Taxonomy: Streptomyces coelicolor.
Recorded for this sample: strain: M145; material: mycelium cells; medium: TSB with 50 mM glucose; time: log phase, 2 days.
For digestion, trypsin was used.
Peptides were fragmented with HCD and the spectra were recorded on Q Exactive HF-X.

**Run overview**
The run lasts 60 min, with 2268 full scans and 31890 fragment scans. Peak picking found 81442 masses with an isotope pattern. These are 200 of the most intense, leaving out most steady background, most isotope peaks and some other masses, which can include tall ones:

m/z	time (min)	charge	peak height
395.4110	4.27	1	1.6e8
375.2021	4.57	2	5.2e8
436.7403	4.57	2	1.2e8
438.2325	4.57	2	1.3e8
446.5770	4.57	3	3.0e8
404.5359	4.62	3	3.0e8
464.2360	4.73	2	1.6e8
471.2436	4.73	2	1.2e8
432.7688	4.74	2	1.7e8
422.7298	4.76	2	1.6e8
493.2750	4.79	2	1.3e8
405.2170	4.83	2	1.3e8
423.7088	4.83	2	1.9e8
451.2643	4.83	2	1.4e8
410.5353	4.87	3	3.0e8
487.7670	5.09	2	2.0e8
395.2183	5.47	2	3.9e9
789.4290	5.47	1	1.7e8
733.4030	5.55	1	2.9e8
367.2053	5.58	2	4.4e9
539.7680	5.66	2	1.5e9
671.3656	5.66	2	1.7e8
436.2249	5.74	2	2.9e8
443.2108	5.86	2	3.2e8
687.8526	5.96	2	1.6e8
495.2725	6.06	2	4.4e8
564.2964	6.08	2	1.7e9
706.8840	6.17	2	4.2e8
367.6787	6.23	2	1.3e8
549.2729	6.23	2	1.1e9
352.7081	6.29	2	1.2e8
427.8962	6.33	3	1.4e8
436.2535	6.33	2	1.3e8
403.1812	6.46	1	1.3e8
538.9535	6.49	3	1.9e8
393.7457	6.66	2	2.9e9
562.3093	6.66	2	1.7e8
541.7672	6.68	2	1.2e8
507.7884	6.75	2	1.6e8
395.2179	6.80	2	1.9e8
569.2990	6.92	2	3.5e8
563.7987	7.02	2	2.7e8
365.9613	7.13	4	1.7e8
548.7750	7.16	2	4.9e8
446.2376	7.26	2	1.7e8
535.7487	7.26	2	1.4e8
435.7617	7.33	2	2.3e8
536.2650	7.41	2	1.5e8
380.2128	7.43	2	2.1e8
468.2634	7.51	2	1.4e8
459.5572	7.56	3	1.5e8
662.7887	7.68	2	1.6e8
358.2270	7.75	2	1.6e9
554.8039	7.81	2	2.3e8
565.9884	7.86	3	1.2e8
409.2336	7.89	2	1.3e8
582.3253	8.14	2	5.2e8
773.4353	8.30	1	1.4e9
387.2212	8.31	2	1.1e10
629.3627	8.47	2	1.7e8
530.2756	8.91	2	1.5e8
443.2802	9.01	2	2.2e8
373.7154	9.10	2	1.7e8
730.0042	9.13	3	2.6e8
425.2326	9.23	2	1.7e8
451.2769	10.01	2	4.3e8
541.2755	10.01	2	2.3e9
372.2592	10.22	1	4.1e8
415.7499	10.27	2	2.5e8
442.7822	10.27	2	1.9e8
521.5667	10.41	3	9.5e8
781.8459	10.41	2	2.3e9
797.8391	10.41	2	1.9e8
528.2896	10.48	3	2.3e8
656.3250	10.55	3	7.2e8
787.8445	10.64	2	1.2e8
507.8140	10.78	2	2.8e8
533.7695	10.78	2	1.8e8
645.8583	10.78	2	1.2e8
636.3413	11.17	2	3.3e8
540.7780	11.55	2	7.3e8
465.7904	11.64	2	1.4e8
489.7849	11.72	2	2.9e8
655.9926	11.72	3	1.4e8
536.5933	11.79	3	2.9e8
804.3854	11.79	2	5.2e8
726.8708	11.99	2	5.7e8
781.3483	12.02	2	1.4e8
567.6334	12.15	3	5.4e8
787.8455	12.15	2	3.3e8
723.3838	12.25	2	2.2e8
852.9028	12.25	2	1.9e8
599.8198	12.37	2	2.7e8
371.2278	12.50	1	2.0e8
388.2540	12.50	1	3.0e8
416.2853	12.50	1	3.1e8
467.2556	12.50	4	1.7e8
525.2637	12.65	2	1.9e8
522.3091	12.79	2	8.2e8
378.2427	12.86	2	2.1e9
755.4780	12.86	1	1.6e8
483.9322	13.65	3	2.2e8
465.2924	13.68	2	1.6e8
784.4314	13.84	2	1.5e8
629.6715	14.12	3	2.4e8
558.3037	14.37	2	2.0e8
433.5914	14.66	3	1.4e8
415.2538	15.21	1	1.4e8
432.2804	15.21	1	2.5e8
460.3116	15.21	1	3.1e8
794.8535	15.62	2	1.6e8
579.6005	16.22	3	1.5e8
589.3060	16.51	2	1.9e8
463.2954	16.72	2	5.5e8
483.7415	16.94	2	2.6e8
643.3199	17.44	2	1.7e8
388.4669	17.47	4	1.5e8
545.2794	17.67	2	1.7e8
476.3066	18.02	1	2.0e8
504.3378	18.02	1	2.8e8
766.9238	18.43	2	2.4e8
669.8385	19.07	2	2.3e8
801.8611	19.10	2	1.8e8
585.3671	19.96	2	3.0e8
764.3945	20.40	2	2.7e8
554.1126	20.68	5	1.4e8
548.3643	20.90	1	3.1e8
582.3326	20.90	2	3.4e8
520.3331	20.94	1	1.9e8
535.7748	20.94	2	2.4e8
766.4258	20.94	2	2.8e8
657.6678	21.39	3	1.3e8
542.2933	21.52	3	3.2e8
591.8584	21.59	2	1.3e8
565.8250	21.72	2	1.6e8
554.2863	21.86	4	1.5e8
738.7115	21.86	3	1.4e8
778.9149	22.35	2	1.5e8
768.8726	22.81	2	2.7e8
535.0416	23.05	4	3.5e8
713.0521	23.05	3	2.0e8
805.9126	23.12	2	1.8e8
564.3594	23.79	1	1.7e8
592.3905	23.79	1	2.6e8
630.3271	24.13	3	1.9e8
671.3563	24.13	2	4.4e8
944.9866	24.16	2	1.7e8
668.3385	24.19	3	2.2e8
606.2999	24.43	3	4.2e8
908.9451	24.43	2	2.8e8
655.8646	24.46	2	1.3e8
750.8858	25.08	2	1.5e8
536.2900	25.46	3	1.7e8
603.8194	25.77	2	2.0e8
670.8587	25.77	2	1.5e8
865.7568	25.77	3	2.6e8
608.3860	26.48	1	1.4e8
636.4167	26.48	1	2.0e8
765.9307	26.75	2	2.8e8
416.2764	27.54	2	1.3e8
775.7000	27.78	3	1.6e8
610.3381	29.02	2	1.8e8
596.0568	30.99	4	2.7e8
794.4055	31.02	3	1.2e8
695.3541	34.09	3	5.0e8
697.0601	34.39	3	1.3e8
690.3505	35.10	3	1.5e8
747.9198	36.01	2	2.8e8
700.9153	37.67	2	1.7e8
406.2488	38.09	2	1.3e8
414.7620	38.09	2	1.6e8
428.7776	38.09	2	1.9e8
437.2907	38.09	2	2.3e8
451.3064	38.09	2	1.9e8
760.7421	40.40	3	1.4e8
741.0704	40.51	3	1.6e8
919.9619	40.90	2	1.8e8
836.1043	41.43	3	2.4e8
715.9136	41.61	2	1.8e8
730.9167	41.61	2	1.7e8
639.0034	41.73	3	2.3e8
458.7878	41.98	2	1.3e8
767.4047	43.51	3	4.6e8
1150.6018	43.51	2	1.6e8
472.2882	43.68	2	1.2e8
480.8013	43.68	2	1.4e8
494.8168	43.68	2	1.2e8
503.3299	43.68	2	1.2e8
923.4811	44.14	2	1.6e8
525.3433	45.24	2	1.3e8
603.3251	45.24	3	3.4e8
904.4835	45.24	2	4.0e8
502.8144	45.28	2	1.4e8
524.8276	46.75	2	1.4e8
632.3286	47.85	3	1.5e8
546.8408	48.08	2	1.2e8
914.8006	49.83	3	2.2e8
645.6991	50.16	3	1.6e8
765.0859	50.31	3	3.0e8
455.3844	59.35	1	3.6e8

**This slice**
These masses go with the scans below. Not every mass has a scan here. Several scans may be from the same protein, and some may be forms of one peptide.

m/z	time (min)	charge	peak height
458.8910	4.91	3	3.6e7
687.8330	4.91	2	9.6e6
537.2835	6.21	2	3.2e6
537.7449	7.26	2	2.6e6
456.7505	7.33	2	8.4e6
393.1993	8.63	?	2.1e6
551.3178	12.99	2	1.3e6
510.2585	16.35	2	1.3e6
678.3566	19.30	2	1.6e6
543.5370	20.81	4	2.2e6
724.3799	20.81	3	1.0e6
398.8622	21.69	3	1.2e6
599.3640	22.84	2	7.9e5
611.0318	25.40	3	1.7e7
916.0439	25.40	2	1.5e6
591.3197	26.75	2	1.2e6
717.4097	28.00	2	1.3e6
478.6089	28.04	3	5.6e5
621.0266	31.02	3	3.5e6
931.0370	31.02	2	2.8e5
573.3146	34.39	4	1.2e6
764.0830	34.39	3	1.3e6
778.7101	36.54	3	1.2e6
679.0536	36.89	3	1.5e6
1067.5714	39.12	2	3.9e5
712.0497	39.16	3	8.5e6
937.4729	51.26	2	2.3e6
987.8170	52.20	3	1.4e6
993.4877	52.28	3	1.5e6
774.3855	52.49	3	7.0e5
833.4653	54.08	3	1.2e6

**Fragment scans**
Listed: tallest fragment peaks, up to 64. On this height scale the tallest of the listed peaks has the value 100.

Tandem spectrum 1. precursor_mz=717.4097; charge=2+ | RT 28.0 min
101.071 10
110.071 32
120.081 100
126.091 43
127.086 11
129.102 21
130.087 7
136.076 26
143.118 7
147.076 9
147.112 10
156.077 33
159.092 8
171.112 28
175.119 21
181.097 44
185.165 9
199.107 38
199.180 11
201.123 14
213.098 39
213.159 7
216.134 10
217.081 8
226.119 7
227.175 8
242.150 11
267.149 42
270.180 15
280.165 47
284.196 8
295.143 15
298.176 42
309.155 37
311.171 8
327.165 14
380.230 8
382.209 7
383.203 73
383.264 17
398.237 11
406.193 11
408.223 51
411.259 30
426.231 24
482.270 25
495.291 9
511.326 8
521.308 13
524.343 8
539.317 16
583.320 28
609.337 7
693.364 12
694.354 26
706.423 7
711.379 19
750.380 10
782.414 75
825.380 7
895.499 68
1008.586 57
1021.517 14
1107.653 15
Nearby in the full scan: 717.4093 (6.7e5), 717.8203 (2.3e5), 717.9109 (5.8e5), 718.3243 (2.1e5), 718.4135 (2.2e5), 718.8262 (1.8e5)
Fragment annotation:
- y7, 782.414
- y3, 383.203
- y8, 895.499
- y9, 1008.586
- b5-H2O, 408.223
- int(PTV-H2O), 280.165
- int(PT-H2O), 181.097
- Imm-K(ac)-NH3, 126.091
- int(PTV), 298.176
- y2, 213.098
- int(PT), 199.107
- b4-H2O, 309.155
- y1, 156.077
- Imm-H, 110.071
- int(PTVI), 411.259
- y5, 583.320
- int(PT-CO), 171.112
- y6-NH3, 694.354
- y4, 482.270
- b5, 426.231
- y6, 711.379
- b6, 539.317
- int(VK(ac)), 270.180
- y10, 1107.653
- b4, 327.165
- int(TV), 201.123
- b6-H2O, 521.308
- y6-H2O, 693.364
- a5, 398.237
- int(IL-CO), 199.180
- a2, 101.071
- int(VI-CO), 185.165
- int(IL), 227.175
- a6, 511.326
- int(PTVIL), 524.343
- b3, 226.119
- Imm-K(ac), 143.118
- int(VI), 213.159
Best hit: GAPTVILAQTVK(ac)GH
Match probability: 99%
Source protein: Pyruvate dehydrogenase E1 component (aceE1, Q9S2Q3)

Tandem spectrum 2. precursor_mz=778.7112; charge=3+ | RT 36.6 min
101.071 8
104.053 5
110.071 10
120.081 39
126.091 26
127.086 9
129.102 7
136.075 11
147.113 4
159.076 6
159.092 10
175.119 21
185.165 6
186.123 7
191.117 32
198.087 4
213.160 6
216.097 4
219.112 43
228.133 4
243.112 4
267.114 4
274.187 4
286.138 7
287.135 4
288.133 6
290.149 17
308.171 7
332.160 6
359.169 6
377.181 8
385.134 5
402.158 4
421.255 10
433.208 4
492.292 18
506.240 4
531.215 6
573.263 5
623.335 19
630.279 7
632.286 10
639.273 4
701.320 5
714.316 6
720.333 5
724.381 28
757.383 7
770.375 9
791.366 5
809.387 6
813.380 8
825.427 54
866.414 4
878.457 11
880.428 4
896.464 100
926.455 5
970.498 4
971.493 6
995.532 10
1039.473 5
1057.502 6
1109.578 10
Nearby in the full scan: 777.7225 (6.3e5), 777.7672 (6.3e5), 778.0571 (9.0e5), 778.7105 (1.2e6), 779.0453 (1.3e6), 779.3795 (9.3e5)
Fragment annotation:
- y8, 896.464
- y7, 825.427
- b2, 219.112
- Imm-F, 120.081
- a2, 191.117
- y6, 724.381
- Imm-K(ac)-NH3, 126.091
- y1, 175.119
- y5, 623.335
- y4, 492.292
- b3, 290.149
- y8-H2O, 878.457
- y10, 1109.578
- y3, 421.255
- y9, 995.532
- b4, 377.181
- Imm-Q, 101.071
- int(DK(ac)), 286.138
- int(AS), 159.076
- b4-H2O, 359.169
- b7, 809.387
- b7-H2O, 791.366
- Imm-M, 104.053
- int(K(ac)G), 228.133
- int(SQ), 216.097
- int(SQ-H2O), 198.087
- b6, 639.273
- int(FDK(ac)), 433.208
- b5-H2O, 506.240
- y2, 274.187
Best hit: AFASFDK(ac)GSGSQNVATTMAFVR
Match probability: 99%
Source protein: Pyruvate dehydrogenase E1 component (aceE1, Q9S2Q3)

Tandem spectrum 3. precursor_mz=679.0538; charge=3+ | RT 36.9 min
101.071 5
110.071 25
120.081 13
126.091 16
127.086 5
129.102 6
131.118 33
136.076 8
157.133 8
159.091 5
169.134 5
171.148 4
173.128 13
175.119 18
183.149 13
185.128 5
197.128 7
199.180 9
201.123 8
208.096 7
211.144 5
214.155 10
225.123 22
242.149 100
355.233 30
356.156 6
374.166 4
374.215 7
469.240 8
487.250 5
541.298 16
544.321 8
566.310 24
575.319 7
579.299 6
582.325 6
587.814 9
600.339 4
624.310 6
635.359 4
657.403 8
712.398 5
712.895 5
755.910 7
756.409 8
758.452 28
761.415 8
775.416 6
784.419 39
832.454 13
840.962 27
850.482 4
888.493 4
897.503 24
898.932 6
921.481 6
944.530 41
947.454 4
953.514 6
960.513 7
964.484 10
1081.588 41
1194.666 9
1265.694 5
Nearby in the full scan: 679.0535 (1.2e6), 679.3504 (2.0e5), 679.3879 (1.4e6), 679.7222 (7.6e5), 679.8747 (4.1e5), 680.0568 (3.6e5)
Fragment annotation:
- b2, 242.149
- y8, 1081.588
- y7, 944.530
- y14^2+, 784.419
- b3, 355.233
- y6, 758.452
- y15^2+, 840.962
- Imm-H, 110.071
- y16^2+, 897.503
- b2-NH3, 225.123
- y1, 175.119
- Imm-K(ac)-NH3, 126.091
- y8^2+, 541.298
- y15-NH3^2+, 832.454
- a2, 214.155
- y9, 1194.666
- int(AI-CO), 157.133
- y4, 544.321
- y13^2+ isotope, 756.409
- y5, 657.403
- y3, 374.215
- y13^2+, 755.910
- y14-H2O^2+, 775.416
- y12^2+ isotope, 712.895
- Imm-W, 159.091
- y12^2+, 712.398
- int(AI), 185.128
- Imm-Q, 101.071
- y16-H2O^2+, 888.493
Best hit: IQLLGSGTAIHWTLK(ac)AQR
Match probability: 99%
Source protein: Pyruvate dehydrogenase E1 component (aceE1, Q9S2Q3)

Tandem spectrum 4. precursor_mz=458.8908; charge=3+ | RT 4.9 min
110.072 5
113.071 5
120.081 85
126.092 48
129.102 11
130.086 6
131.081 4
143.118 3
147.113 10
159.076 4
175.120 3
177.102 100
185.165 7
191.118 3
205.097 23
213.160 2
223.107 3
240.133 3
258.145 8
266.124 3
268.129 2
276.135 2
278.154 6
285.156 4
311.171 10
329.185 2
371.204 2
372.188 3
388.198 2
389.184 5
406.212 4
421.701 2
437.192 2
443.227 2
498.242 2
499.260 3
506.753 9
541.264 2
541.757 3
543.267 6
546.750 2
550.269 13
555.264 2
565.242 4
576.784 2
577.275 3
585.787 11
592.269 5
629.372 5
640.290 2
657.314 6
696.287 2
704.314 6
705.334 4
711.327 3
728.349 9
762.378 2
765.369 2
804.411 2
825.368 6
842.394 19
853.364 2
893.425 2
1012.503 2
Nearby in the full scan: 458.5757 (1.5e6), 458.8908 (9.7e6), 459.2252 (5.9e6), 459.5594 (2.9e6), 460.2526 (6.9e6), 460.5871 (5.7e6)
Fragment annotation:
- a2, 177.102
- Imm-F, 120.081
- Imm-K(ac)-NH3, 126.092
- b2, 205.097
- y7, 842.394
- y9^2+, 550.269
- y1-H2O, 129.102
- y10^2+, 585.787
- y1, 147.113
- y6, 728.349
- y8^2+, 506.753
- int(SK(ac)), 258.145
- y1-NH3, 130.086
- y7-NH3, 825.368
- y4, 543.267
- y5, 657.314
- y2, 278.154
- Imm-H, 110.072
- y3-NH3, 389.184
- y3, 406.212
- int(AS-CO), 131.081
- int(AS), 159.076
- int(K(ac)N), 285.156
- y10-NH3^2+, 577.275
- Imm-K(ac), 143.118
- int(SK(ac)-H2O), 240.133
- int(HQ), 266.124
- y9-NH3^2+, 541.757
- y6-NH3, 711.327
- int(SK(ac)N), 372.188
- y10-H2O^2+, 576.784
- y8-NH3^2+, 498.242
- int(NANH), 437.192
- y5-NH3, 640.290
- b3, 276.135
- y7^2+, 421.701
- y8, 1012.503
- int(ASK(ac)N), 443.227
- y9-H2O^2+, 541.264
Best hit: GFASK(ac)NANHQMK
Match probability: 99%
Source protein: Pyruvate dehydrogenase E1 component (aceE1, Q9S2Q3)

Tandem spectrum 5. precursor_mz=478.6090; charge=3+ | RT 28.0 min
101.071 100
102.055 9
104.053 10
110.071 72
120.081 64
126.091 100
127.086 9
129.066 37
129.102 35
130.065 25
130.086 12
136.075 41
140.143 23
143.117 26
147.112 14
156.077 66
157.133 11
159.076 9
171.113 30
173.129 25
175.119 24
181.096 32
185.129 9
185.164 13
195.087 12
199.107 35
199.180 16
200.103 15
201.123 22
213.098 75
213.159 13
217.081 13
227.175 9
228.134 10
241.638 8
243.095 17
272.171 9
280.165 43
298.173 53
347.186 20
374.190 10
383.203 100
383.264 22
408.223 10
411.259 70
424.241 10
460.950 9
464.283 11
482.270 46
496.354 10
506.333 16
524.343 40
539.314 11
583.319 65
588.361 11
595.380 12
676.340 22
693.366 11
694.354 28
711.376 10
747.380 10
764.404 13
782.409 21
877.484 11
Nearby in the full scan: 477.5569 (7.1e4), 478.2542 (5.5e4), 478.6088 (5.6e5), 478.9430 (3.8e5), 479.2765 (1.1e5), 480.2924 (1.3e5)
Same neutral mass as scan 1, at another charge and at about the same time. The peaks in common include scan 1's b6, y1, y2, y3, y4, y5, y6 and y7.
Fragment annotation:
- y3, 383.203
- Imm-K(ac)-NH3, 126.091
- a2, 101.071
- y2, 213.098
- Imm-H, 110.071
- int(PTVI), 411.259
- y1, 156.077
- y5, 583.319
- int(PTV), 298.173
- y4, 482.270
- int(PTV-H2O), 280.165
- int(PTVIL), 524.343
- b2, 129.066
- int(PT), 199.107
- int(PT-H2O), 181.096
- int(PT-CO), 171.113
- y6-NH3, 694.354
- Imm-K(ac), 143.117
- int(TV-CO), 173.129
- int(TV), 201.123
- y7, 782.409
- y6-H2O^2+, 347.186
- int(IL-CO), 199.180
- int(AQ), 200.103
- y7-H2O, 764.404
- int(VI), 213.159
- int(VI-CO), 185.164
- int(PTVILA), 595.380
- y2-H2O, 195.087
- y6-H2O, 693.366
- y8-H2O, 877.484
- b6, 539.314
- int(LA-CO), 157.133
- int(K(ac)G), 228.134
- y6, 711.376
- b5-H2O, 408.223
- int(IL), 227.175
- int(LA), 185.129
- y4^2+, 241.638
Best hit: GAPTVILAQTVK(ac)GH
Match probability: 99%
Source protein: Pyruvate dehydrogenase E1 component (aceE1, Q9S2Q3)

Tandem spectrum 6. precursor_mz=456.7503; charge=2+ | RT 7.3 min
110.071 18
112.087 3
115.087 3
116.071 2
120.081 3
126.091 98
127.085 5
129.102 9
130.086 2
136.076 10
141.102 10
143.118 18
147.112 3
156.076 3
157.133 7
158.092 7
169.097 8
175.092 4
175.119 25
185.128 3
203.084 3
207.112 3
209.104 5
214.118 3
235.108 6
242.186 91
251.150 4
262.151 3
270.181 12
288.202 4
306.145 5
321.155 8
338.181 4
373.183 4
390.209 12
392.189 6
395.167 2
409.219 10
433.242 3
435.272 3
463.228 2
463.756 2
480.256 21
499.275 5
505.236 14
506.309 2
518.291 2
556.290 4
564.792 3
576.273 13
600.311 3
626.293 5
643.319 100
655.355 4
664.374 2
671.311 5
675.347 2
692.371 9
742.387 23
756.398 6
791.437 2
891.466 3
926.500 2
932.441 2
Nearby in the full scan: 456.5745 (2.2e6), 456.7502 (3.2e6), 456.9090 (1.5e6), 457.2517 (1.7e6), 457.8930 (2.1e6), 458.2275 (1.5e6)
Fragment annotation:
- y5, 643.319
- Imm-K(ac)-NH3, 126.091
- a2, 242.186
- y1, 175.119
- y6, 742.387
- y4, 480.256
- a1, 143.118
- b2, 270.181
- y3, 409.219
- Imm-Y, 136.076
- y2-NH3, 321.155
- y1-NH3, 158.092
- int(YA), 235.108
- y3-NH3, 392.189
- int(YAA), 306.145
- y5-NH3, 626.293
- y2, 338.181
- int(YA-CO), 207.112
- Imm-R-NH3, 112.087
- b3, 433.242
- y4-NH3, 463.228
Best hit: K(ac)VYAAYR
Match probability: 99%
Source protein: Pyruvate dehydrogenase E1 component (aceE1, Q9S2Q3)
Further peaks fit a co-eluting peptide: ALLHAGEVADQSR [z=3] - b2 185.128, y2 262.151, y3 390.209, b4 435.272, y4 505.236, b5 506.309, y5 576.273, b7 692.371, b8 791.437, y9 932.441

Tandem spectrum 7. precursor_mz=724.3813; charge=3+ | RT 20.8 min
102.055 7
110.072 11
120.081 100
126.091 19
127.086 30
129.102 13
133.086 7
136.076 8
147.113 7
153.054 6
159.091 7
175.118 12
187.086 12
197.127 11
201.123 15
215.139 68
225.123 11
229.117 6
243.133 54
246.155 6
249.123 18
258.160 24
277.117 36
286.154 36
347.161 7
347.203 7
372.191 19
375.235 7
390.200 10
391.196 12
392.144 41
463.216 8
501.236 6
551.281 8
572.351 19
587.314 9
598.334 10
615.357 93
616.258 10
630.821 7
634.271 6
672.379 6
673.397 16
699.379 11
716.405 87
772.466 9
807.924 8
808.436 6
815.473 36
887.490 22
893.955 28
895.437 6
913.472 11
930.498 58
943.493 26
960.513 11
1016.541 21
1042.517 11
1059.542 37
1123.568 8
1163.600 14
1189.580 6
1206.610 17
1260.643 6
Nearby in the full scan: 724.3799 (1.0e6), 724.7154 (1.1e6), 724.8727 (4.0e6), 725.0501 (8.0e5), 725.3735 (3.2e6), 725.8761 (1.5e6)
Fragment annotation:
- b2, 286.154
- y16^2+, 893.955
- y17^2+, 943.493
- a2, 258.160
- Imm-K(ac)-NH3, 126.091
- y1, 175.118
- Imm-H, 110.072
- y9, 960.513
- y5, 587.314
- Imm-Y, 136.076
- y10, 1123.568
- y14^2+, 807.924
- Imm-W, 159.091
- y3, 375.235
- y11^2+, 630.821
- y11, 1260.643
Best hit: VWVGDIK(ac)AHYGSTKPDVTR
Match probability: 99%
Source protein: Restriction endonuclease type IV Mrr domain-containing protein (SCO5332, Q8CJR7)

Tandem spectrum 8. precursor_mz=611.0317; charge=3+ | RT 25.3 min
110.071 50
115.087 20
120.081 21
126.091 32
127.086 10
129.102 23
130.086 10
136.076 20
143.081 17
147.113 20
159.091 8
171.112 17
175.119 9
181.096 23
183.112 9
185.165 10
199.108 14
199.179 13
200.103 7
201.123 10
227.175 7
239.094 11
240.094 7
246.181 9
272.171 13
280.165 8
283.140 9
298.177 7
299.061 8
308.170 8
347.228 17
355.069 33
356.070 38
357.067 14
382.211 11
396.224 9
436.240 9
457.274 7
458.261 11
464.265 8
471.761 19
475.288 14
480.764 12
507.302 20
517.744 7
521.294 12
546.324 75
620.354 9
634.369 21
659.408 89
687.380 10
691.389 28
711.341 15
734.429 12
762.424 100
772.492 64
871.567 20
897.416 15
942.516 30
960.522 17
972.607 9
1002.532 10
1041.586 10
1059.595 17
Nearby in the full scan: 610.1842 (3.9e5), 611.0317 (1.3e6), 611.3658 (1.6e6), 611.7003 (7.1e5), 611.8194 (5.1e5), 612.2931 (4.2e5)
Fragment annotation:
- b8, 762.424
- y6, 659.408
- y5, 546.324
- y7, 772.492
- Imm-H, 110.071
- Imm-K(ac)-NH3, 126.091
- b10-H2O, 942.516
- b7, 691.389
- y1-H2O, 129.102
- int(PT-H2O), 181.096
- b6, 634.369
- y1, 147.113
- a2, 115.087
- y8, 871.567
- b10-H2O^2+, 471.761
- b2, 143.081
- b10, 960.522
- int(PT-CO), 171.112
- b11, 1059.595
- y3, 347.228
- int(PT), 199.108
- y4, 475.288
- int(IL-CO), 199.179
- a8, 734.429
- b10^2+, 480.764
- b11-H2O^2+, 521.294
- y4-NH3, 458.261
- b11-H2O, 1041.586
- int(TV), 201.123
- y1-NH3, 130.086
- int(TV-H2O), 183.112
- y9, 972.607
- int(K(ac)GAP), 396.224
- y2, 246.181
- b5, 464.265
- int(PTV-H2O), 280.165
- int(HK(ac)), 308.170
- y4-H2O, 457.274
- int(PTV), 298.177
- int(IL), 227.175
- int(AQ), 200.103
Best hit: AALAHK(ac)GAPTVILAQTVK
Match probability: 99%
Source protein: Pyruvate dehydrogenase E1 component (aceE1, Q9S2Q3)

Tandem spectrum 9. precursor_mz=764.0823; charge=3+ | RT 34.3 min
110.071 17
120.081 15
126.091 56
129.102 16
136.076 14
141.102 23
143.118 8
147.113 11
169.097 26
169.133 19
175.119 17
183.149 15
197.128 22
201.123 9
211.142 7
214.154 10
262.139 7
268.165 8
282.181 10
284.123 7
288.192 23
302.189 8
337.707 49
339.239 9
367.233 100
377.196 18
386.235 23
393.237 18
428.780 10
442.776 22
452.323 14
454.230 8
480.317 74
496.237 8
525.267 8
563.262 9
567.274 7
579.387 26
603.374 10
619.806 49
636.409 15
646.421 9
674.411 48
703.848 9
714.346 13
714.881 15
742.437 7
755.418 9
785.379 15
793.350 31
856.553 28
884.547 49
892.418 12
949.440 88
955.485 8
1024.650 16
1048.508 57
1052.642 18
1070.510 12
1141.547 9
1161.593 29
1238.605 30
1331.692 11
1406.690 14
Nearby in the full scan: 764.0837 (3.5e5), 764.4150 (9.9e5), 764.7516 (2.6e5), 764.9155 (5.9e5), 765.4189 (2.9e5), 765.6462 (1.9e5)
Fragment annotation:
- Imm-K(ac)-NH3, 126.091
- y11^2+, 619.806
- b8, 884.547
- b6^2+, 337.707
- b6, 674.411
- y11, 1238.605
- a8, 856.553
- b7^2+, 386.235
- b8^2+, 442.776
- b10, 1052.642
- b3, 393.237
- Imm-H, 110.071
- y1-H2O, 129.102
- b2-NH3^2+, 120.081
- y7, 785.379
- y13, 1406.690
- y6, 714.346
- y9, 1070.510
- y1, 147.113
- b5, 603.374
- int(PLA), 282.181
- y13^2+, 703.848
- y10, 1141.547
- int(PADK(ac)A), 525.267
- y4, 496.237
- Imm-K(ac), 143.118
- int(PADK(ac)), 454.230
- b5^2+, 302.189
- y8, 955.485
- y5, 567.274
- int(PAD), 284.123
- y2, 262.139
Best hit: RVHPLAPLPAPADK(ac)AFASFDK
Match probability: 99%
Source protein: Pyruvate dehydrogenase E1 component (aceE1, Q9S2Q3)

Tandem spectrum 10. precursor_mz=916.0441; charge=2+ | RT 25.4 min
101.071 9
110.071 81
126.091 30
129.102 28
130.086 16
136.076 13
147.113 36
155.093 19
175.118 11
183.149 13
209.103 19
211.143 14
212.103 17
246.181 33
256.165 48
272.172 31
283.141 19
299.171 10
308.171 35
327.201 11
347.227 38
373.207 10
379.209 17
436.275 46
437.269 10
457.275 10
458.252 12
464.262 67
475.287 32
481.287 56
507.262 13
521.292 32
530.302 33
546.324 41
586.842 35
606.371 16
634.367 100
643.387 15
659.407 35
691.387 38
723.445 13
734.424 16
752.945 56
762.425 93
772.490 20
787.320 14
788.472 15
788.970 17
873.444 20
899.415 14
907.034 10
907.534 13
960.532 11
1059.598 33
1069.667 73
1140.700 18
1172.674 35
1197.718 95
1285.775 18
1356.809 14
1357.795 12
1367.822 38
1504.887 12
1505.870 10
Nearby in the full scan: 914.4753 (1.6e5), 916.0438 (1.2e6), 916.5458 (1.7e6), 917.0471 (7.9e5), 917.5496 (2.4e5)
Same neutral mass as scan 8, in a different charge state and at about the same time. The peaks in common include scan 8's b11, y1, y2, y3, y4, y5, y6 and y7.
Fragment annotation:
- b6, 634.367
- y12, 1197.718
- b8, 762.425
- Imm-H, 110.071
- y10, 1069.667
- b5, 464.262
- y14^2+, 752.945
- b3, 256.165
- y5, 546.324
- y3, 347.227
- y13, 1367.822
- b7, 691.387
- y1, 147.113
- b12, 1172.674
- y6, 659.407
- int(HK(ac)), 308.171
- b12^2+, 586.842
- b11, 1059.598
- b11^2+, 530.302
- y2, 246.181
- y4, 475.287
- b11-H2O^2+, 521.292
- Imm-K(ac)-NH3, 126.091
- y1-H2O, 129.102
- y7, 772.490
- int(AH), 209.103
- y11, 1140.700
- y15^2+ isotope, 788.970
- int(AHK(ac)), 379.209
- b15-NH3^2+, 734.424
- y1-NH3, 130.086
- a6, 606.371
- y15^2+, 788.472
- b13^2+, 643.387
- b14, 1356.809
- precursor-NH3^2+, 907.534
- y14, 1504.887
- b10, 960.532
- b4, 327.201
- y4-H2O, 457.275
- int(K(ac)GA), 299.171
- precursor-H2O^2+, 907.034
- Imm-Q, 101.071
Best hit: AALAHK(ac)GAPTVILAQTVK
Match probability: 99%
Source protein: Pyruvate dehydrogenase E1 component (aceE1, Q9S2Q3)

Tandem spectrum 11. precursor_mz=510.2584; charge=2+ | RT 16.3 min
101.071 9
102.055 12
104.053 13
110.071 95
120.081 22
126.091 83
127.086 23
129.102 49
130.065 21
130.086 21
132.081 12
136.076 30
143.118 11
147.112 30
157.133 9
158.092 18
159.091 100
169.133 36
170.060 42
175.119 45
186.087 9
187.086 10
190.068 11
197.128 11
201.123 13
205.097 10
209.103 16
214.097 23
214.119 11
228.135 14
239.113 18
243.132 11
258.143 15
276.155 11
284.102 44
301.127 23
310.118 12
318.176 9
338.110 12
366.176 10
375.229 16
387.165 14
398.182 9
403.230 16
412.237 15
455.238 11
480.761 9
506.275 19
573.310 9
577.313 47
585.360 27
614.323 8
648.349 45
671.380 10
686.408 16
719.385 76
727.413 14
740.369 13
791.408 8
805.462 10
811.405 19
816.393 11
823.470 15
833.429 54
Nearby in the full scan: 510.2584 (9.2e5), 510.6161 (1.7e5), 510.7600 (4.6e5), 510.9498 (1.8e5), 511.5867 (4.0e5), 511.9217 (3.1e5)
Fragment annotation:
- Imm-W, 159.091
- y7, 719.385
- y8, 833.429
- y5, 577.313
- y1, 175.119
- y6, 648.349
- b2-NH3, 284.102
- b2, 301.127
- y4, 506.275
- y1-NH3, 158.092
- Imm-M, 104.053
- int(AAA), 214.119
Best hit: WNAAAMVTR
Match probability: 99%
Source protein: Pyruvate dehydrogenase E1 component (aceE1, Q9S2Q3)

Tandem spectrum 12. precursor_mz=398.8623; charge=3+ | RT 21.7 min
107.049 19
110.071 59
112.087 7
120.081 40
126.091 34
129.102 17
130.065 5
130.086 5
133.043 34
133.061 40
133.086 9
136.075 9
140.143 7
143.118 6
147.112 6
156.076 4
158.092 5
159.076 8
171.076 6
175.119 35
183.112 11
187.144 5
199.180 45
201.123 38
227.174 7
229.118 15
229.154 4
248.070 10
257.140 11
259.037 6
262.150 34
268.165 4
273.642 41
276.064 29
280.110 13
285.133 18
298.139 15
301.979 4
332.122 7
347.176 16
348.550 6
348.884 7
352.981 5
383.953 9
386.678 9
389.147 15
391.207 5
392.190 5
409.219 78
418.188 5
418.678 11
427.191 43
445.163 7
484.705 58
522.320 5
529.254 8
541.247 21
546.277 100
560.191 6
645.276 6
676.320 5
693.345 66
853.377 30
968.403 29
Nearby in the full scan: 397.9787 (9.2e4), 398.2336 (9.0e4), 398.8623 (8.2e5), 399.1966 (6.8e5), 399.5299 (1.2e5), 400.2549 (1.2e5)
Fragment annotation:
- y4, 546.277
- y3, 409.219
- y5, 693.345
- Imm-H, 110.071
- y7^2+, 484.705
- a2, 199.180
- y6^2+, 427.191
- y4^2+, 273.642
- Imm-F, 120.081
- int(LD-CO), 201.123
- y1, 175.119
- Imm-C(cam), 133.043
- y2, 262.150
- y6, 853.377
- y7, 968.403
- int(DC(cam)), 276.064
- y8^2+, 541.247
- int(FH), 285.133
- y5^2+, 347.176
- int(LD), 229.118
- int(LDC(cam)), 389.147
- int(FH-CO), 257.140
- y6-NH3^2+, 418.678
- int(DC(cam)-CO), 248.070
- y4-NH3, 529.254
- int(C(cam)FH), 445.163
- b2, 227.174
- Imm-R-NH3, 112.087
- int(DC(cam)FH), 560.191
- y5-NH3, 676.320
- y1-NH3, 158.092
- y6-H2O^2+, 418.188
- y3-H2O, 391.207
- y3-NH3, 392.190
Best hit: ILDC(cam)FHFSR
Match probability: 99%
Source protein: Pyruvate dehydrogenase E1 component (aceE1, Q9S2Q3)

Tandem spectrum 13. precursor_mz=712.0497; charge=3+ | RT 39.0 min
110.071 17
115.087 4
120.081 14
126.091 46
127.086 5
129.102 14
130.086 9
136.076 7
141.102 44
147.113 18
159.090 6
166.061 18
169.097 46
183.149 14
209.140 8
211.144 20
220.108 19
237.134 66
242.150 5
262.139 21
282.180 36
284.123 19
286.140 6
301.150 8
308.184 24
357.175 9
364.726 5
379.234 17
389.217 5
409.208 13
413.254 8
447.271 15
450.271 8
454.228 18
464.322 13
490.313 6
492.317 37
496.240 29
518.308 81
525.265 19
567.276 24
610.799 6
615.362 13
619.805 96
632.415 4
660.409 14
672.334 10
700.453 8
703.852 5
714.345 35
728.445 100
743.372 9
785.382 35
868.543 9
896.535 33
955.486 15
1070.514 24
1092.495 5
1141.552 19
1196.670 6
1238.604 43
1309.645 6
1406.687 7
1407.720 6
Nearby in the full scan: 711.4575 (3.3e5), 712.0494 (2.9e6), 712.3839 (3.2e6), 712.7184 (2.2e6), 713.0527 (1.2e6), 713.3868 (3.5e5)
Against scan 9, the neutral mass is about 156.10 Da lighter. Recurring here: that scan's y7, y8, y9, y10, y11, y11^2+, y13 and y13^2+. Moved by the same mass, divided by the ion's charge: scan 9's b3 to 237.134 (b2 here), b5 to 447.271 (b4 here), b6 to 518.308 (b5 here), b7^2+ to 308.184 (b6^2+ here), b8 to 728.445 (b7 here).
Fragment annotation:
- b7, 728.445
- y11^2+, 619.805
- b5, 518.308
- b2, 237.134
- Imm-K(ac)-NH3, 126.091
- int(AP), 169.097
- int(AP-CO), 141.102
- y11, 1238.604
- int(PLAPL), 492.317
- int(PLA), 282.180
- y7, 785.382
- y6, 714.345
- b9, 896.535
- y4, 496.240
- y5, 567.276
- b6^2+, 308.184
- y9, 1070.514
- y2, 262.139
- int(PL), 211.144
- int(PAD), 284.123
- y10, 1141.552
- int(PADK(ac)A), 525.265
- y1, 147.113
- int(PADK(ac)), 454.228
- int(PLAP), 379.234
- Imm-H, 110.071
- y8, 955.486
- b4, 447.271
- y1-H2O, 129.102
- Imm-F, 120.081
- int(PL-CO), 183.149
- b6, 615.362
- y3, 409.208
- int(PADK(ac)AF), 672.334
- y1-NH3, 130.086
- int(ADK(ac)), 357.175
- a9, 868.543
- a7, 700.453
- b8^2+, 413.254
- a2, 209.140
- y13, 1406.687
- int(DK(ac)), 286.140
- a5, 490.313
- y12, 1309.645
- y11-H2O^2+, 610.799
- y13^2+, 703.852
- int(K(ac)A), 242.150
- int(K(ac)AF), 389.217
- b7^2+, 364.726
Best hit: VHPLAPLPAPADK(ac)AFASFDK
Match probability: 99%
Source protein: Pyruvate dehydrogenase E1 component (aceE1, Q9S2Q3)

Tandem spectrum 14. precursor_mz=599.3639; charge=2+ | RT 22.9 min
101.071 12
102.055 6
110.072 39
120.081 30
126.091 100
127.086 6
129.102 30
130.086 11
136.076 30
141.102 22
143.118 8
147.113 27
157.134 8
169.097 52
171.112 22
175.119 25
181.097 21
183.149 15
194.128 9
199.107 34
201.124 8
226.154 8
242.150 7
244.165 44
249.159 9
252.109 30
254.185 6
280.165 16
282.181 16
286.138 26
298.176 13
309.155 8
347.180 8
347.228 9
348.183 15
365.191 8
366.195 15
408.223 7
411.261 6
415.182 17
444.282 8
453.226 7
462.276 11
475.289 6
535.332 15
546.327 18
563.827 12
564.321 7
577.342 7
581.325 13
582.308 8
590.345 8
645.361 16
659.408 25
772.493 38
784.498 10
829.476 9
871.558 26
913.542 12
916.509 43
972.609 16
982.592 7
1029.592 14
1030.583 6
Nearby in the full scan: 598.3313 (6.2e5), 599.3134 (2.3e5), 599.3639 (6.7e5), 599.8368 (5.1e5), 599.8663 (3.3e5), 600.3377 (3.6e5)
Relative to scan 1, the neutral mass is about 236.09 Da lighter. Moved by the same mass: that scan's y3 to 147.113 (y1 here), y5 to 347.228 (y3 here), y6 to 475.289 (y4 here), y7 to 546.327 (y5 here), y8 to 659.408 (y6 here).
Fragment annotation:
- y7, 772.493
- y1-H2O, 129.102
- y1, 147.113
- y8, 871.558
- y6, 659.408
- y5, 546.327
- y9, 972.609
- y10^2+, 535.332
- a2, 101.071
- y1-NH3, 130.086
- y3, 347.228
- b4-H2O, 309.155
- b5-H2O, 408.223
- y4, 475.289
Best hit: GAPTVILAQTVK
Match probability: 99%
Source protein: Pyruvate dehydrogenase E1 component (aceE1, Q9S2Q3)

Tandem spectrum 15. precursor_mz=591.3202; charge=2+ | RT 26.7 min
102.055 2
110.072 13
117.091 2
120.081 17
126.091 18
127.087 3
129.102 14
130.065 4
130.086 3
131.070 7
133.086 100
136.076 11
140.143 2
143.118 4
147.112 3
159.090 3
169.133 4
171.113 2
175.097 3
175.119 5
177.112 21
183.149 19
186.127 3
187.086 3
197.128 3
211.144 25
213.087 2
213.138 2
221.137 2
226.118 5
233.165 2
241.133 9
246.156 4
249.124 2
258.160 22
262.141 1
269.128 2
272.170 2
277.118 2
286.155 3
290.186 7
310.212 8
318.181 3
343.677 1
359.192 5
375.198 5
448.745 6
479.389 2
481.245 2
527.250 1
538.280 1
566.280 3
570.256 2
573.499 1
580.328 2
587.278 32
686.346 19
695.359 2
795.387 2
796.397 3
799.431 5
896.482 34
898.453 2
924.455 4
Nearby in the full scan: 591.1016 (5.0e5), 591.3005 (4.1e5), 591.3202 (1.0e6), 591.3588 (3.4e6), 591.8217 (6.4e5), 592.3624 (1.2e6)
Fragment annotation:
- y8, 896.482
- y5, 587.278
- a2, 258.160
- y6, 686.346
- int(VPI), 310.212
- y8^2+, 448.745
- y7, 799.431
- y1, 175.119
- y3, 375.198
- y2, 246.156
- Imm-W, 159.090
- b2, 286.155
- Imm-E, 102.055
- y5-NH3, 570.256
- y6^2+, 343.677
Best hit: WVPIVPDEAR
Match probability: 99%
Source protein: Pyruvate dehydrogenase E1 component (aceE1, Q9S2Q3)

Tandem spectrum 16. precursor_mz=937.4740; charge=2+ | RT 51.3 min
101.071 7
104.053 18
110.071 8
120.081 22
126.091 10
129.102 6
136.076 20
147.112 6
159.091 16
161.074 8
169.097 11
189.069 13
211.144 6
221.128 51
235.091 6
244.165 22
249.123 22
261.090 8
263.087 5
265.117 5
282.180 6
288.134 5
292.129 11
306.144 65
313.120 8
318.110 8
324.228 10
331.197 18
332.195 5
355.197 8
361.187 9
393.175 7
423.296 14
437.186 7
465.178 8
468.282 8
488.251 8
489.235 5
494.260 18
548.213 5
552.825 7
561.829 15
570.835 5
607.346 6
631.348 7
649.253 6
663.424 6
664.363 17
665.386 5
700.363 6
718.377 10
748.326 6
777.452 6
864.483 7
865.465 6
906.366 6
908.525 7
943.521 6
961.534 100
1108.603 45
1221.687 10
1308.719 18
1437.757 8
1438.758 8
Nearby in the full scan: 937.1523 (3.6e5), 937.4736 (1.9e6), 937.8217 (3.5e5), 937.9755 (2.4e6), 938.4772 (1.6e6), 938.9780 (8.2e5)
Fragment annotation:
- y9, 961.534
- b3, 306.144
- a2, 221.128
- y10, 1108.603
- Imm-F, 120.081
- b2, 249.123
- y2, 244.165
- Imm-Y, 136.076
- y4, 494.260
- y3, 331.197
- Imm-M, 104.053
- y12, 1308.719
- y6, 664.363
- int(GM), 189.069
- y11, 1221.687
- int(ME), 261.090
- y13 isotope, 1438.758
- int(FGME), 465.178
- int(PSLG), 355.197
- int(PSLGI), 468.282
- int(GME), 318.110
- int(GM-CO), 161.074
- y13, 1437.757
- int(PSLGIY), 631.348
- y8, 864.483
- b4, 437.186
- b7-H2O, 748.326
- y1, 147.112
- y9-H2O, 943.521
- y1-H2O, 129.102
- y5, 607.346
- y7, 777.452
- b3-H2O, 288.134
- b5-H2O, 548.213
Best hit: TFGMESLFPSLGIYSPK
Match probability: 99%
Source protein: Pyruvate dehydrogenase E1 component (aceE1, Q9S2Q3)

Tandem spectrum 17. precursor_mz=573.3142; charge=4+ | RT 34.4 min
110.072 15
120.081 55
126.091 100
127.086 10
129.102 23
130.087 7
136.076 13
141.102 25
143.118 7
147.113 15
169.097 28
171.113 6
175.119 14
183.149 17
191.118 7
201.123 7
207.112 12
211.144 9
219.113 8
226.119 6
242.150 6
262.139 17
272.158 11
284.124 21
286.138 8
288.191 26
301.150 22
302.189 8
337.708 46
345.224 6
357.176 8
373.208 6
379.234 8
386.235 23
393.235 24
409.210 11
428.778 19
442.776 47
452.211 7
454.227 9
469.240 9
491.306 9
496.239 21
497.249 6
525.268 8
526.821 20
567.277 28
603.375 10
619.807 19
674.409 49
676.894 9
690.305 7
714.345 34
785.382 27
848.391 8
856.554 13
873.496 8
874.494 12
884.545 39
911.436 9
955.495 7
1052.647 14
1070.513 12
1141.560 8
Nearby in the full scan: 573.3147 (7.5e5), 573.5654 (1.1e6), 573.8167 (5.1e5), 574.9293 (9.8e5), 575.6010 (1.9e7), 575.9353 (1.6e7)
The same neutral mass as scan 9, in a different charge state and at about the same time. The peaks in common include scan 9's y4, y5, y6, y7, y8, y9, y10 and y11^2+.
Fragment annotation:
- Imm-K(ac)-NH3, 126.091
- b2-NH3^2+, 120.081
- b6, 674.409
- b8^2+, 442.776
- b6^2+, 337.708
- b8, 884.545
- y6, 714.345
- int(AP), 169.097
- y5, 567.277
- y7, 785.382
- int(AP-CO), 141.102
- b3, 393.235
- y1-H2O, 129.102
- b7^2+, 386.235
- y4, 496.239
- int(PAD), 284.124
- b10^2+, 526.821
- y11^2+, 619.807
- int(PL-CO), 183.149
- y2, 262.139
- y1, 147.113
- Imm-H, 110.072
- a8, 856.554
- y9, 1070.513
- y3, 409.210
- b5, 603.375
- int(PL), 211.144
- y8-H2O^2+, 469.240
- b9^2+, 491.306
- int(PADK(ac)), 454.227
- int(AF), 219.113
- b5^2+, 302.189
- int(PADK(ac)A), 525.268
- int(PLAP), 379.234
- y10, 1141.560
- int(DK(ac)), 286.138
- int(ADK(ac)), 357.176
- y8, 955.495
- int(AF-CO), 191.118
- y1-NH3, 130.087
- Imm-K(ac), 143.118
- int(PAPAD), 452.211
- int(K(ac)A), 242.150
Best hit: RVHPLAPLPAPADK(ac)AFASFDK
Match probability: 99%
Source protein: Pyruvate dehydrogenase E1 component (aceE1, Q9S2Q3)

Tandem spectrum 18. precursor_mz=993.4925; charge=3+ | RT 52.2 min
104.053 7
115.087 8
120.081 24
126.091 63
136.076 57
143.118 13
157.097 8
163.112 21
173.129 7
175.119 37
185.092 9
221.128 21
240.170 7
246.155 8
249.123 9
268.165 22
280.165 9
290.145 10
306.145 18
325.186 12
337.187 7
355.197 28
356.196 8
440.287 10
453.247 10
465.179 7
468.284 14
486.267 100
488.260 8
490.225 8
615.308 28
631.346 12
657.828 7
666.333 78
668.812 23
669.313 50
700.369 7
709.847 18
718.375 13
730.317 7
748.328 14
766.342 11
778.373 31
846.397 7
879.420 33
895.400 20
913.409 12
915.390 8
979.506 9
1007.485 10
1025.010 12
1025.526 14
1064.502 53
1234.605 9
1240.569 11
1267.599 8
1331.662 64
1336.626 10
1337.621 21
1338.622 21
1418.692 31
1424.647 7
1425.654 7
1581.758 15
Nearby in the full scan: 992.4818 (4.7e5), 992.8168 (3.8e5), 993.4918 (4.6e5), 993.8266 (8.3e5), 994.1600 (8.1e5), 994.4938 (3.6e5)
Fragment annotation:
- y4, 486.267
- y11^2+, 666.333
- y11, 1331.662
- Imm-K(ac)-NH3, 126.091
- Imm-Y, 136.076
- y9, 1064.502
- y1, 175.119
- y7, 879.420
- y6, 778.373
- y12, 1418.692
- int(SPK(ac)), 355.197
- y5, 615.308
- Imm-F, 120.081
- int(PK(ac)), 268.165
- a2, 221.128
- b8-H2O, 895.400
- y12^2+, 709.847
- b3, 306.145
- y13, 1581.758
- b7-H2O, 748.328
- Imm-K(ac), 143.118
- b8, 913.409
- int(PK(ac)G), 325.186
- b7, 766.342
- y8, 1007.485
- y2, 290.145
- int(PK(ac)GQ), 453.247
- y10, 1234.605
- b2, 249.123
- int(SP), 185.092
- int(SP-CO), 157.097
- int(K(ac)GQ), 356.196
- int(PK(ac)-CO), 240.170
- Imm-M, 104.053
- int(SPK(ac)-H2O), 337.187
- int(FGME), 465.179
Best hit: TFGMESLFP(ox)SLGIYSPK(ac)GQTYEPVDR picked at isotope +1
Match probability: 85%
Other candidates: other [15%]
Source protein: Pyruvate dehydrogenase E1 component (aceE1, Q9S2Q3)

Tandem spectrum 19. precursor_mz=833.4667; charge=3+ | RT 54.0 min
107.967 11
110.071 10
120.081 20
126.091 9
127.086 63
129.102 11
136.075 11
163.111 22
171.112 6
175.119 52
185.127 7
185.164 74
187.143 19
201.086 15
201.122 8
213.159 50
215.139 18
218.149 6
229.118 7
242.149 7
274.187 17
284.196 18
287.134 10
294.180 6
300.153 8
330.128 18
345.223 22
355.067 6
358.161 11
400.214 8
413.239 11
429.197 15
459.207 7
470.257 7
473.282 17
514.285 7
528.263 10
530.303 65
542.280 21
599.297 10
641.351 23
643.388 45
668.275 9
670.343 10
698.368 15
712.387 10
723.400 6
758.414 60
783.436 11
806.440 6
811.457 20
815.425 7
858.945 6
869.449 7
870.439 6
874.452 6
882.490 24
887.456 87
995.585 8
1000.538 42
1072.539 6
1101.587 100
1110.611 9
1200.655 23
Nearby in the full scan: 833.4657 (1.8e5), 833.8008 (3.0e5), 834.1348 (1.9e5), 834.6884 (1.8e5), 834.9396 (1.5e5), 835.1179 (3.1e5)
Fragment annotation: no ion series assigned
Best hit: unassigned

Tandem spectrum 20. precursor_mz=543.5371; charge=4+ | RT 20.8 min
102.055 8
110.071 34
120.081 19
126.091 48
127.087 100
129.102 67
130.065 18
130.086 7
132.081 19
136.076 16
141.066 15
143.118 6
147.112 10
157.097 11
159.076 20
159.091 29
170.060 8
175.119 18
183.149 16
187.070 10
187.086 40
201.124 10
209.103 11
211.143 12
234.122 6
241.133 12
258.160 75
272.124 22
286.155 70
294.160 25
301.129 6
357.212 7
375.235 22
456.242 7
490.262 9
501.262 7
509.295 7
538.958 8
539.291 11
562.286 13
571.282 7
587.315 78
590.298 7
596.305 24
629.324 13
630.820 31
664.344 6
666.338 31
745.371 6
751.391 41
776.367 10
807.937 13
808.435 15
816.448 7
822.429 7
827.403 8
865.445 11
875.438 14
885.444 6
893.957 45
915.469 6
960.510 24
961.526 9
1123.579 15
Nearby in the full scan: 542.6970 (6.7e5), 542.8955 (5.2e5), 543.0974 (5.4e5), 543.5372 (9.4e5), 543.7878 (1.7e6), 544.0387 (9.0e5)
The same neutral mass as scan 7, in a different charge state and at about the same time. Shared peaks include scan 7's y1, y3, y5, y9, y10, y11^2+, y14^2+ and y16^2+.
Fragment annotation:
- y5, 587.315
- a2, 258.160
- b2, 286.155
- int(VG-CO), 129.102
- Imm-K(ac)-NH3, 126.091
- y16^2+, 893.957
- y13^2+, 751.391
- Imm-H, 110.071
- y11^2+, 630.820
- y12^2+, 666.338
- Imm-W, 159.091
- y5^2+, 294.160
- y9, 960.510
- y16^3+, 596.305
- y3, 375.235
- int(VGD), 272.124
- y1, 175.119
- Imm-Y, 136.076
- y14^2+ isotope, 808.435
- y10, 1123.579
- y17^3+, 629.324
- y10^2+, 562.286
- y14^2+, 807.937
- int(VG), 157.097
- y14^3+ isotope, 539.291
- y15^2+, 865.445
- int(AH), 209.103
- int(VT), 201.124
- y4, 490.262
- y14^3+, 538.958
- y13^3+, 501.262
- int(GDIK(ac)), 456.242
- int(HY), 301.129
- Imm-K(ac), 143.118
- y16-NH3^2+, 885.444
Best hit: VWVGDIK(ac)AHYGSTKPDVTR
Match probability: 99%
Source protein: Restriction endonuclease type IV Mrr domain-containing protein (SCO5332, Q8CJR7)

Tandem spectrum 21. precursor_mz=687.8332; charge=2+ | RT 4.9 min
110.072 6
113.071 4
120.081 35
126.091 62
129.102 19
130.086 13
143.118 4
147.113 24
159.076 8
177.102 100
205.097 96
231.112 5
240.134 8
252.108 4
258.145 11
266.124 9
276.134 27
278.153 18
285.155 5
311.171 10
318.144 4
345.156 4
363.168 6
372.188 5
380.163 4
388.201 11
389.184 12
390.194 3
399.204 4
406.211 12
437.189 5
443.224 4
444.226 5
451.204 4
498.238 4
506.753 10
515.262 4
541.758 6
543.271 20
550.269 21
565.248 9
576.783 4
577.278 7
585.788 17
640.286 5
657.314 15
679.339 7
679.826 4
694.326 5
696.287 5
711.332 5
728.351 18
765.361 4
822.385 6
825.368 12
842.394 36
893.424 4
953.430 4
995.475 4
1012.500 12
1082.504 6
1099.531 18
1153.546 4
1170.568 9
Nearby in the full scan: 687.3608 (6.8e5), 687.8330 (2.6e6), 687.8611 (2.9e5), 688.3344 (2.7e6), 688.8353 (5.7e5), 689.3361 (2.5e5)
Same neutral mass as scan 4, at another charge and at about the same time. The peaks in common include scan 4's y4, y5, y6, y7, y8, y8^2+, y9^2+ and y10^2+.
Fragment annotation:
- a2, 177.102
- b2, 205.097
- Imm-K(ac)-NH3, 126.091
- y7, 842.394
- Imm-F, 120.081
- b3, 276.134
- y1, 147.113
- y9^2+, 550.269
- y4, 543.271
- y1-H2O, 129.102
- y2, 278.153
- y9, 1099.531
- y6, 728.351
- y10^2+, 585.788
- y5, 657.314
- y1-NH3, 130.086
- y7-NH3, 825.368
- y3-NH3, 389.184
- y8, 1012.500
- y3, 406.211
- y3-H2O, 388.201
- int(SK(ac)), 258.145
- y8^2+, 506.753
- y10, 1170.568
- int(HQ), 266.124
- int(SK(ac)-H2O), 240.134
- int(AS), 159.076
- y10-NH3^2+, 577.278
- y9-NH3^2+, 541.758
- b4, 363.168
- Imm-H, 110.072
- y9-NH3, 1082.504
- int(NANH), 437.189
- int(SK(ac)N), 372.188
- y5-NH3, 640.286
- int(K(ac)N), 285.155
- y8-NH3^2+, 498.238
- int(ASK(ac)N), 443.224
- b4-H2O, 345.156
- y8-NH3, 995.475
- int(ANHQ), 451.204
- y10-H2O^2+, 576.783
- Imm-K(ac), 143.118
- int(NH), 252.108
- b5-H2O, 515.262
- y10-NH3, 1153.546
Best hit: GFASK(ac)NANHQMK
Match probability: 99%
Source protein: Pyruvate dehydrogenase E1 component (aceE1, Q9S2Q3)

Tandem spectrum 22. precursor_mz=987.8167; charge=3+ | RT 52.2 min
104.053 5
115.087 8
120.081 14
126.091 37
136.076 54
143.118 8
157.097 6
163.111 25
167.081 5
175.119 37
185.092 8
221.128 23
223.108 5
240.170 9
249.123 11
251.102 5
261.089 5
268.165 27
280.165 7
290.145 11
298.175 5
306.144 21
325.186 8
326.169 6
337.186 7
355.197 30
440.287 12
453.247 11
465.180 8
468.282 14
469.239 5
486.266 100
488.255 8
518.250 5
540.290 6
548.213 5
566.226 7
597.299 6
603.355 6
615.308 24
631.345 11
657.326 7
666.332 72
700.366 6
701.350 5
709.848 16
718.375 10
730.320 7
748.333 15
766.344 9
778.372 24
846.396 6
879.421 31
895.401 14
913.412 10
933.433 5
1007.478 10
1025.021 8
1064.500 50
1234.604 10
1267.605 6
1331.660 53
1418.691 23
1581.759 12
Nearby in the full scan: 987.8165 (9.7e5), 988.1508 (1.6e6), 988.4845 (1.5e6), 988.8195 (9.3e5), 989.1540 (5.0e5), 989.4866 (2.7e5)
Relative to scan 16, this peptide measures about 1087.49 Da heavier. Shared peaks include that scan's b2 and b3. Moved by the same mass: scan 16's y1 to 1234.604 (y10 here), y2 to 1331.660 (y11 here), y3 to 1418.691 (y12 here), y4 to 1581.759 (y13 here).
Fragment annotation:
- y4, 486.266
- y11^2+, 666.332
- Imm-Y, 136.076
- y11, 1331.660
- y9, 1064.500
- y1, 175.119
- Imm-K(ac)-NH3, 126.091
- y7, 879.421
- int(SPK(ac)), 355.197
- int(PK(ac)), 268.165
- y6, 778.372
- y5, 615.308
- y12, 1418.691
- a2, 221.128
- b3, 306.144
- y12^2+, 709.848
- b7-H2O, 748.333
- Imm-F, 120.081
- b8-H2O, 895.401
- int(PSLGI), 468.282
- y13, 1581.759
- int(PSLGIY), 631.345
- int(PK(ac)GQ), 453.247
- b2, 249.123
- y2, 290.145
- b8, 913.412
- y10, 1234.604
- y8, 1007.478
- b7, 766.344
- int(PK(ac)-CO), 240.170
- int(PK(ac)G), 325.186
- int(FGME), 465.180
- int(PS), 185.092
- Imm-K(ac), 143.118
- y18^2+, 1025.021
- int(PSL-H2O), 280.165
- y11-H2O^2+, 657.326
- int(SPK(ac)-H2O), 337.186
- b5, 566.226
- int(PS-CO), 157.097
- int(EPV), 326.169
- y5-H2O, 597.299
- b12, 1267.605
- int(YS), 251.102
- b5-H2O, 548.213
- int(PS-H2O), 167.081
- int(PSL), 298.175
- int(YS-CO), 223.108
- Imm-M, 104.053
- int(ME), 261.089
- y4-NH3, 469.239
Best hit: TFGMESLFPSLGIYSPK(ac)GQTYEPVDR
Match probability: 99%
Source protein: Pyruvate dehydrogenase E1 component (aceE1, Q9S2Q3)

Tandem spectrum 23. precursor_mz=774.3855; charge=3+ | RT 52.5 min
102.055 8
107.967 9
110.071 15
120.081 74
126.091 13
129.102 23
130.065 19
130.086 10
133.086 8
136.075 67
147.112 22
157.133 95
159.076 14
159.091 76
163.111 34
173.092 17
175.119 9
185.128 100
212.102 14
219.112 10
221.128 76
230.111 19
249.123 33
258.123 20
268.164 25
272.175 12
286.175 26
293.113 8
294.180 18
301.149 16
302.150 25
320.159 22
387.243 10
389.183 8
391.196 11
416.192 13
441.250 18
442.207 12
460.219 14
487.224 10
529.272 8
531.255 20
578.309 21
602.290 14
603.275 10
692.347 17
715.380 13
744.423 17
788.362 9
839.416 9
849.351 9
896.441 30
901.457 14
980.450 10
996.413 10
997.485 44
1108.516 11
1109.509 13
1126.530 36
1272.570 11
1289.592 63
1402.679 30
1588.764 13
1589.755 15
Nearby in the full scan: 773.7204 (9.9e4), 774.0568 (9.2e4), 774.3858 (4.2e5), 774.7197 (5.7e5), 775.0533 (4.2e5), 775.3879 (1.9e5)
Fragment annotation:
- b2, 185.128
- a2, 157.133
- Imm-W, 159.091
- y3^2+, 221.128
- Imm-F, 120.081
- Imm-Y, 136.075
- y10, 1289.592
- y8, 997.485
- y9, 1126.530
- int(TF), 249.123
- y11, 1402.679
- y7, 896.441
- b3, 286.175
- int(ATF-H2O), 302.150
- b3-H2O, 268.164
- y1-H2O, 129.102
- int(ATF), 320.159
- y1, 147.112
- y4, 578.309
- int(AW), 258.123
- int(ASA), 230.111
- y3, 441.250
- y2, 294.180
- int(AT), 173.092
- y5, 692.347
- int(ASAA), 301.149
- y12 isotope, 1589.755
- Imm-H, 110.071
- int(ASA-H2O), 212.102
- b9-H2O, 901.457
- int(AS), 159.076
- b8-H2O, 715.380
- y9-NH3, 1109.509
- y12, 1588.764
- int(SAAW), 416.192
- int(ATFA), 391.196
- y10-NH3, 1272.570
- y9-H2O, 1108.516
- int(FA), 219.112
- y8-NH3, 980.450
- y1-NH3, 130.086
- y6, 839.416
- Imm-E, 102.055
- int(YE), 293.113
Best hit: IATFASAAWLYETGFNHFFK
Match probability: 99%
Source protein: Pyruvate dehydrogenase E1 component (aceE1, Q9S2Q3)

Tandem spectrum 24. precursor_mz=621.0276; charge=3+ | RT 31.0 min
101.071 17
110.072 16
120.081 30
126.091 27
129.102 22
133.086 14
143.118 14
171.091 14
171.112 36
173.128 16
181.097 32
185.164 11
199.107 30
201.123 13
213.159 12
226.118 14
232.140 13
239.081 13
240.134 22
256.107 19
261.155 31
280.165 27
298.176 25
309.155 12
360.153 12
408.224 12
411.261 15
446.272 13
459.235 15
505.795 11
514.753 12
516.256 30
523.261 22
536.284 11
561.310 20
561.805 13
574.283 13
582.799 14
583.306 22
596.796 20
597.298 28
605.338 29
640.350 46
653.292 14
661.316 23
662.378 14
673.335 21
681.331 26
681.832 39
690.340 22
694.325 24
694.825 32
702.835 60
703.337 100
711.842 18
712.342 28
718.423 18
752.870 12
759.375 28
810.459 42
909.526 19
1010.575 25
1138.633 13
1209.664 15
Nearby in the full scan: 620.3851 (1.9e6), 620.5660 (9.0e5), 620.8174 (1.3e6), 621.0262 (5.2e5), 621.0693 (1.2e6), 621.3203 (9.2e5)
Compared with scan 5, this peptide measures about 427.26 Da heavier. Moved by the same mass: scan 5's y2 to 640.350 (y6 here), y3 to 810.459 (y7 here), y4 to 909.526 (y8 here), y5 to 1010.575 (y9 here), y6 to 1138.633 (y10 here).
Fragment annotation:
- y6, 640.350
- y7, 810.459
- y11^2+, 605.338
- int(PTV-H2O), 280.165
- Imm-K(ac)-NH3, 126.091
- y9, 1010.575
- int(PTV), 298.176
- y10-NH3^2+, 561.310
- y8, 909.526
- y13^2+, 718.423
- a2, 101.071
- Imm-H, 110.072
- y11, 1209.664
- int(PTVI), 411.261
- b3, 226.118
- Imm-K(ac), 143.118
- y10, 1138.633
- y4, 446.272
- y2, 232.140
- b5-H2O, 408.224
- b4-H2O, 309.155
- y9^2+, 505.795
Best hit: GAPTVILAQTVK(ac)GHTLGR
Match probability: 99%
Source protein: Pyruvate dehydrogenase E1 component (aceE1, Q9S2Q3)

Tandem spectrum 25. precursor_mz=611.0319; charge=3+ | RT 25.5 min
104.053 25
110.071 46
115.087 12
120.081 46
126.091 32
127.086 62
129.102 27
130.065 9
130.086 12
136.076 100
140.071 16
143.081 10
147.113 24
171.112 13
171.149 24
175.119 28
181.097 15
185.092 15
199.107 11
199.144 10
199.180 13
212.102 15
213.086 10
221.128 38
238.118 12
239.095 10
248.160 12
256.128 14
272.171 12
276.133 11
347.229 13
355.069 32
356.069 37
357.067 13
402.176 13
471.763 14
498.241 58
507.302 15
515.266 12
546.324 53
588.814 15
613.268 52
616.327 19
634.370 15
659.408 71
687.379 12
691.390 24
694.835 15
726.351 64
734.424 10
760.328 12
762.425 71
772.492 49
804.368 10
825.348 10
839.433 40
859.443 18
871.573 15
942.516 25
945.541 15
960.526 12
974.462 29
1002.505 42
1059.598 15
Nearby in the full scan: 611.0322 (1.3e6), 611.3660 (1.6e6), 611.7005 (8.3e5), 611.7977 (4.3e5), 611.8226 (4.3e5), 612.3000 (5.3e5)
The same neutral mass as scan 10, at another charge and at about the same time. Recurring here: scan 10's b8, b10, b11, y1, y3, y5, y6 and y7.
Fragment annotation:
- b8, 762.425
- y6, 659.408
- y5, 546.324
- y7, 772.492
- Imm-H, 110.071
- Imm-K(ac)-NH3, 126.091
- y1-H2O, 129.102
- b10-H2O, 942.516
- y1, 147.113
- b7, 691.390
- b6, 634.370
- b11, 1059.598
- b10-H2O^2+, 471.763
- y3, 347.229
- b10, 960.526
- y1-NH3, 130.086
- a2, 115.087
- b2, 143.081
- b15-NH3^2+, 734.424
Best hit: AALAHK(ac)GAPTVILAQTVK
Match probability: 99%
Source protein: Pyruvate dehydrogenase E1 component (aceE1, Q9S2Q3)

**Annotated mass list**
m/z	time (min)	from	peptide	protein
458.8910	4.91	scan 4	GFASK(ac)NANHQMK	aceE1
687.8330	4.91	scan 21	GFASK(ac)NANHQMK	aceE1
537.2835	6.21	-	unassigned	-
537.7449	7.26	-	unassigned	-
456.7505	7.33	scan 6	K(ac)VYAAYR	aceE1
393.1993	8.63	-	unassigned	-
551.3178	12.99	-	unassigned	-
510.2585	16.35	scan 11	WNAAAMVTR	aceE1
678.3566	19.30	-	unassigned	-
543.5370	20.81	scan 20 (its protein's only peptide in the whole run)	VWVGDIK(ac)AHYGSTKPDVTR	Restriction endonuclease type IV Mrr domain-containing protein (Q8CJR7) (rests on one peptide)
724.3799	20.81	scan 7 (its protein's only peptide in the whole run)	VWVGDIK(ac)AHYGSTKPDVTR	Restriction endonuclease type IV Mrr domain-containing protein (Q8CJR7) (rests on one peptide)
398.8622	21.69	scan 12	ILDC(cam)FHFSR	aceE1
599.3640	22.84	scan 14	GAPTVILAQTVK	aceE1
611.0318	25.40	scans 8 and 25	AALAHK(ac)GAPTVILAQTVK	aceE1
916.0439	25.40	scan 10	AALAHK(ac)GAPTVILAQTVK	aceE1
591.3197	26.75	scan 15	WVPIVPDEAR	aceE1
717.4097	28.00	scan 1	GAPTVILAQTVK(ac)GH	aceE1
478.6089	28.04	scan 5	GAPTVILAQTVK(ac)GH	aceE1
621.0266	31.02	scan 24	GAPTVILAQTVK(ac)GHTLGR	aceE1
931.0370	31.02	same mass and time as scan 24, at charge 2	GAPTVILAQTVK(ac)GHTLGR	aceE1
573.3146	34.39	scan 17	RVHPLAPLPAPADK(ac)AFASFDK	aceE1
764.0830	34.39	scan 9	RVHPLAPLPAPADK(ac)AFASFDK	aceE1
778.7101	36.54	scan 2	AFASFDK(ac)GSGSQNVATTMAFVR	aceE1
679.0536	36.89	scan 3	IQLLGSGTAIHWTLK(ac)AQR	aceE1
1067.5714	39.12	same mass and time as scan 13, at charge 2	VHPLAPLPAPADK(ac)AFASFDK	aceE1
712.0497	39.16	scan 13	VHPLAPLPAPADK(ac)AFASFDK	aceE1
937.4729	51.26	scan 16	TFGMESLFPSLGIYSPK	aceE1
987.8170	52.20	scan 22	TFGMESLFPSLGIYSPK(ac)GQTYEPVDR	aceE1
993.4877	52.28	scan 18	TFGMESLFP(ox)SLGIYSPK(ac)GQTYEPVDR picked at isotope +1	aceE1
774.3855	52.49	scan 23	IATFASAAWLYETGFNHFFK	aceE1
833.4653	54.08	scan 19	unassigned	-

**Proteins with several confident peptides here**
- Scans 1, 2, 3, 4, 5, 6, 8, 9, 10, 11, 12, 13, 14, 15, 16, 17, 18, 21, 22, 23, 24 and 25: 16 peptides of Pyruvate dehydrogenase E1 component (aceE1, Q9S2Q3). These scans cover residues 97-105, 115-134, 364-372, 379-421, 479-514, 529-564 and 751-768 of its 899 residues.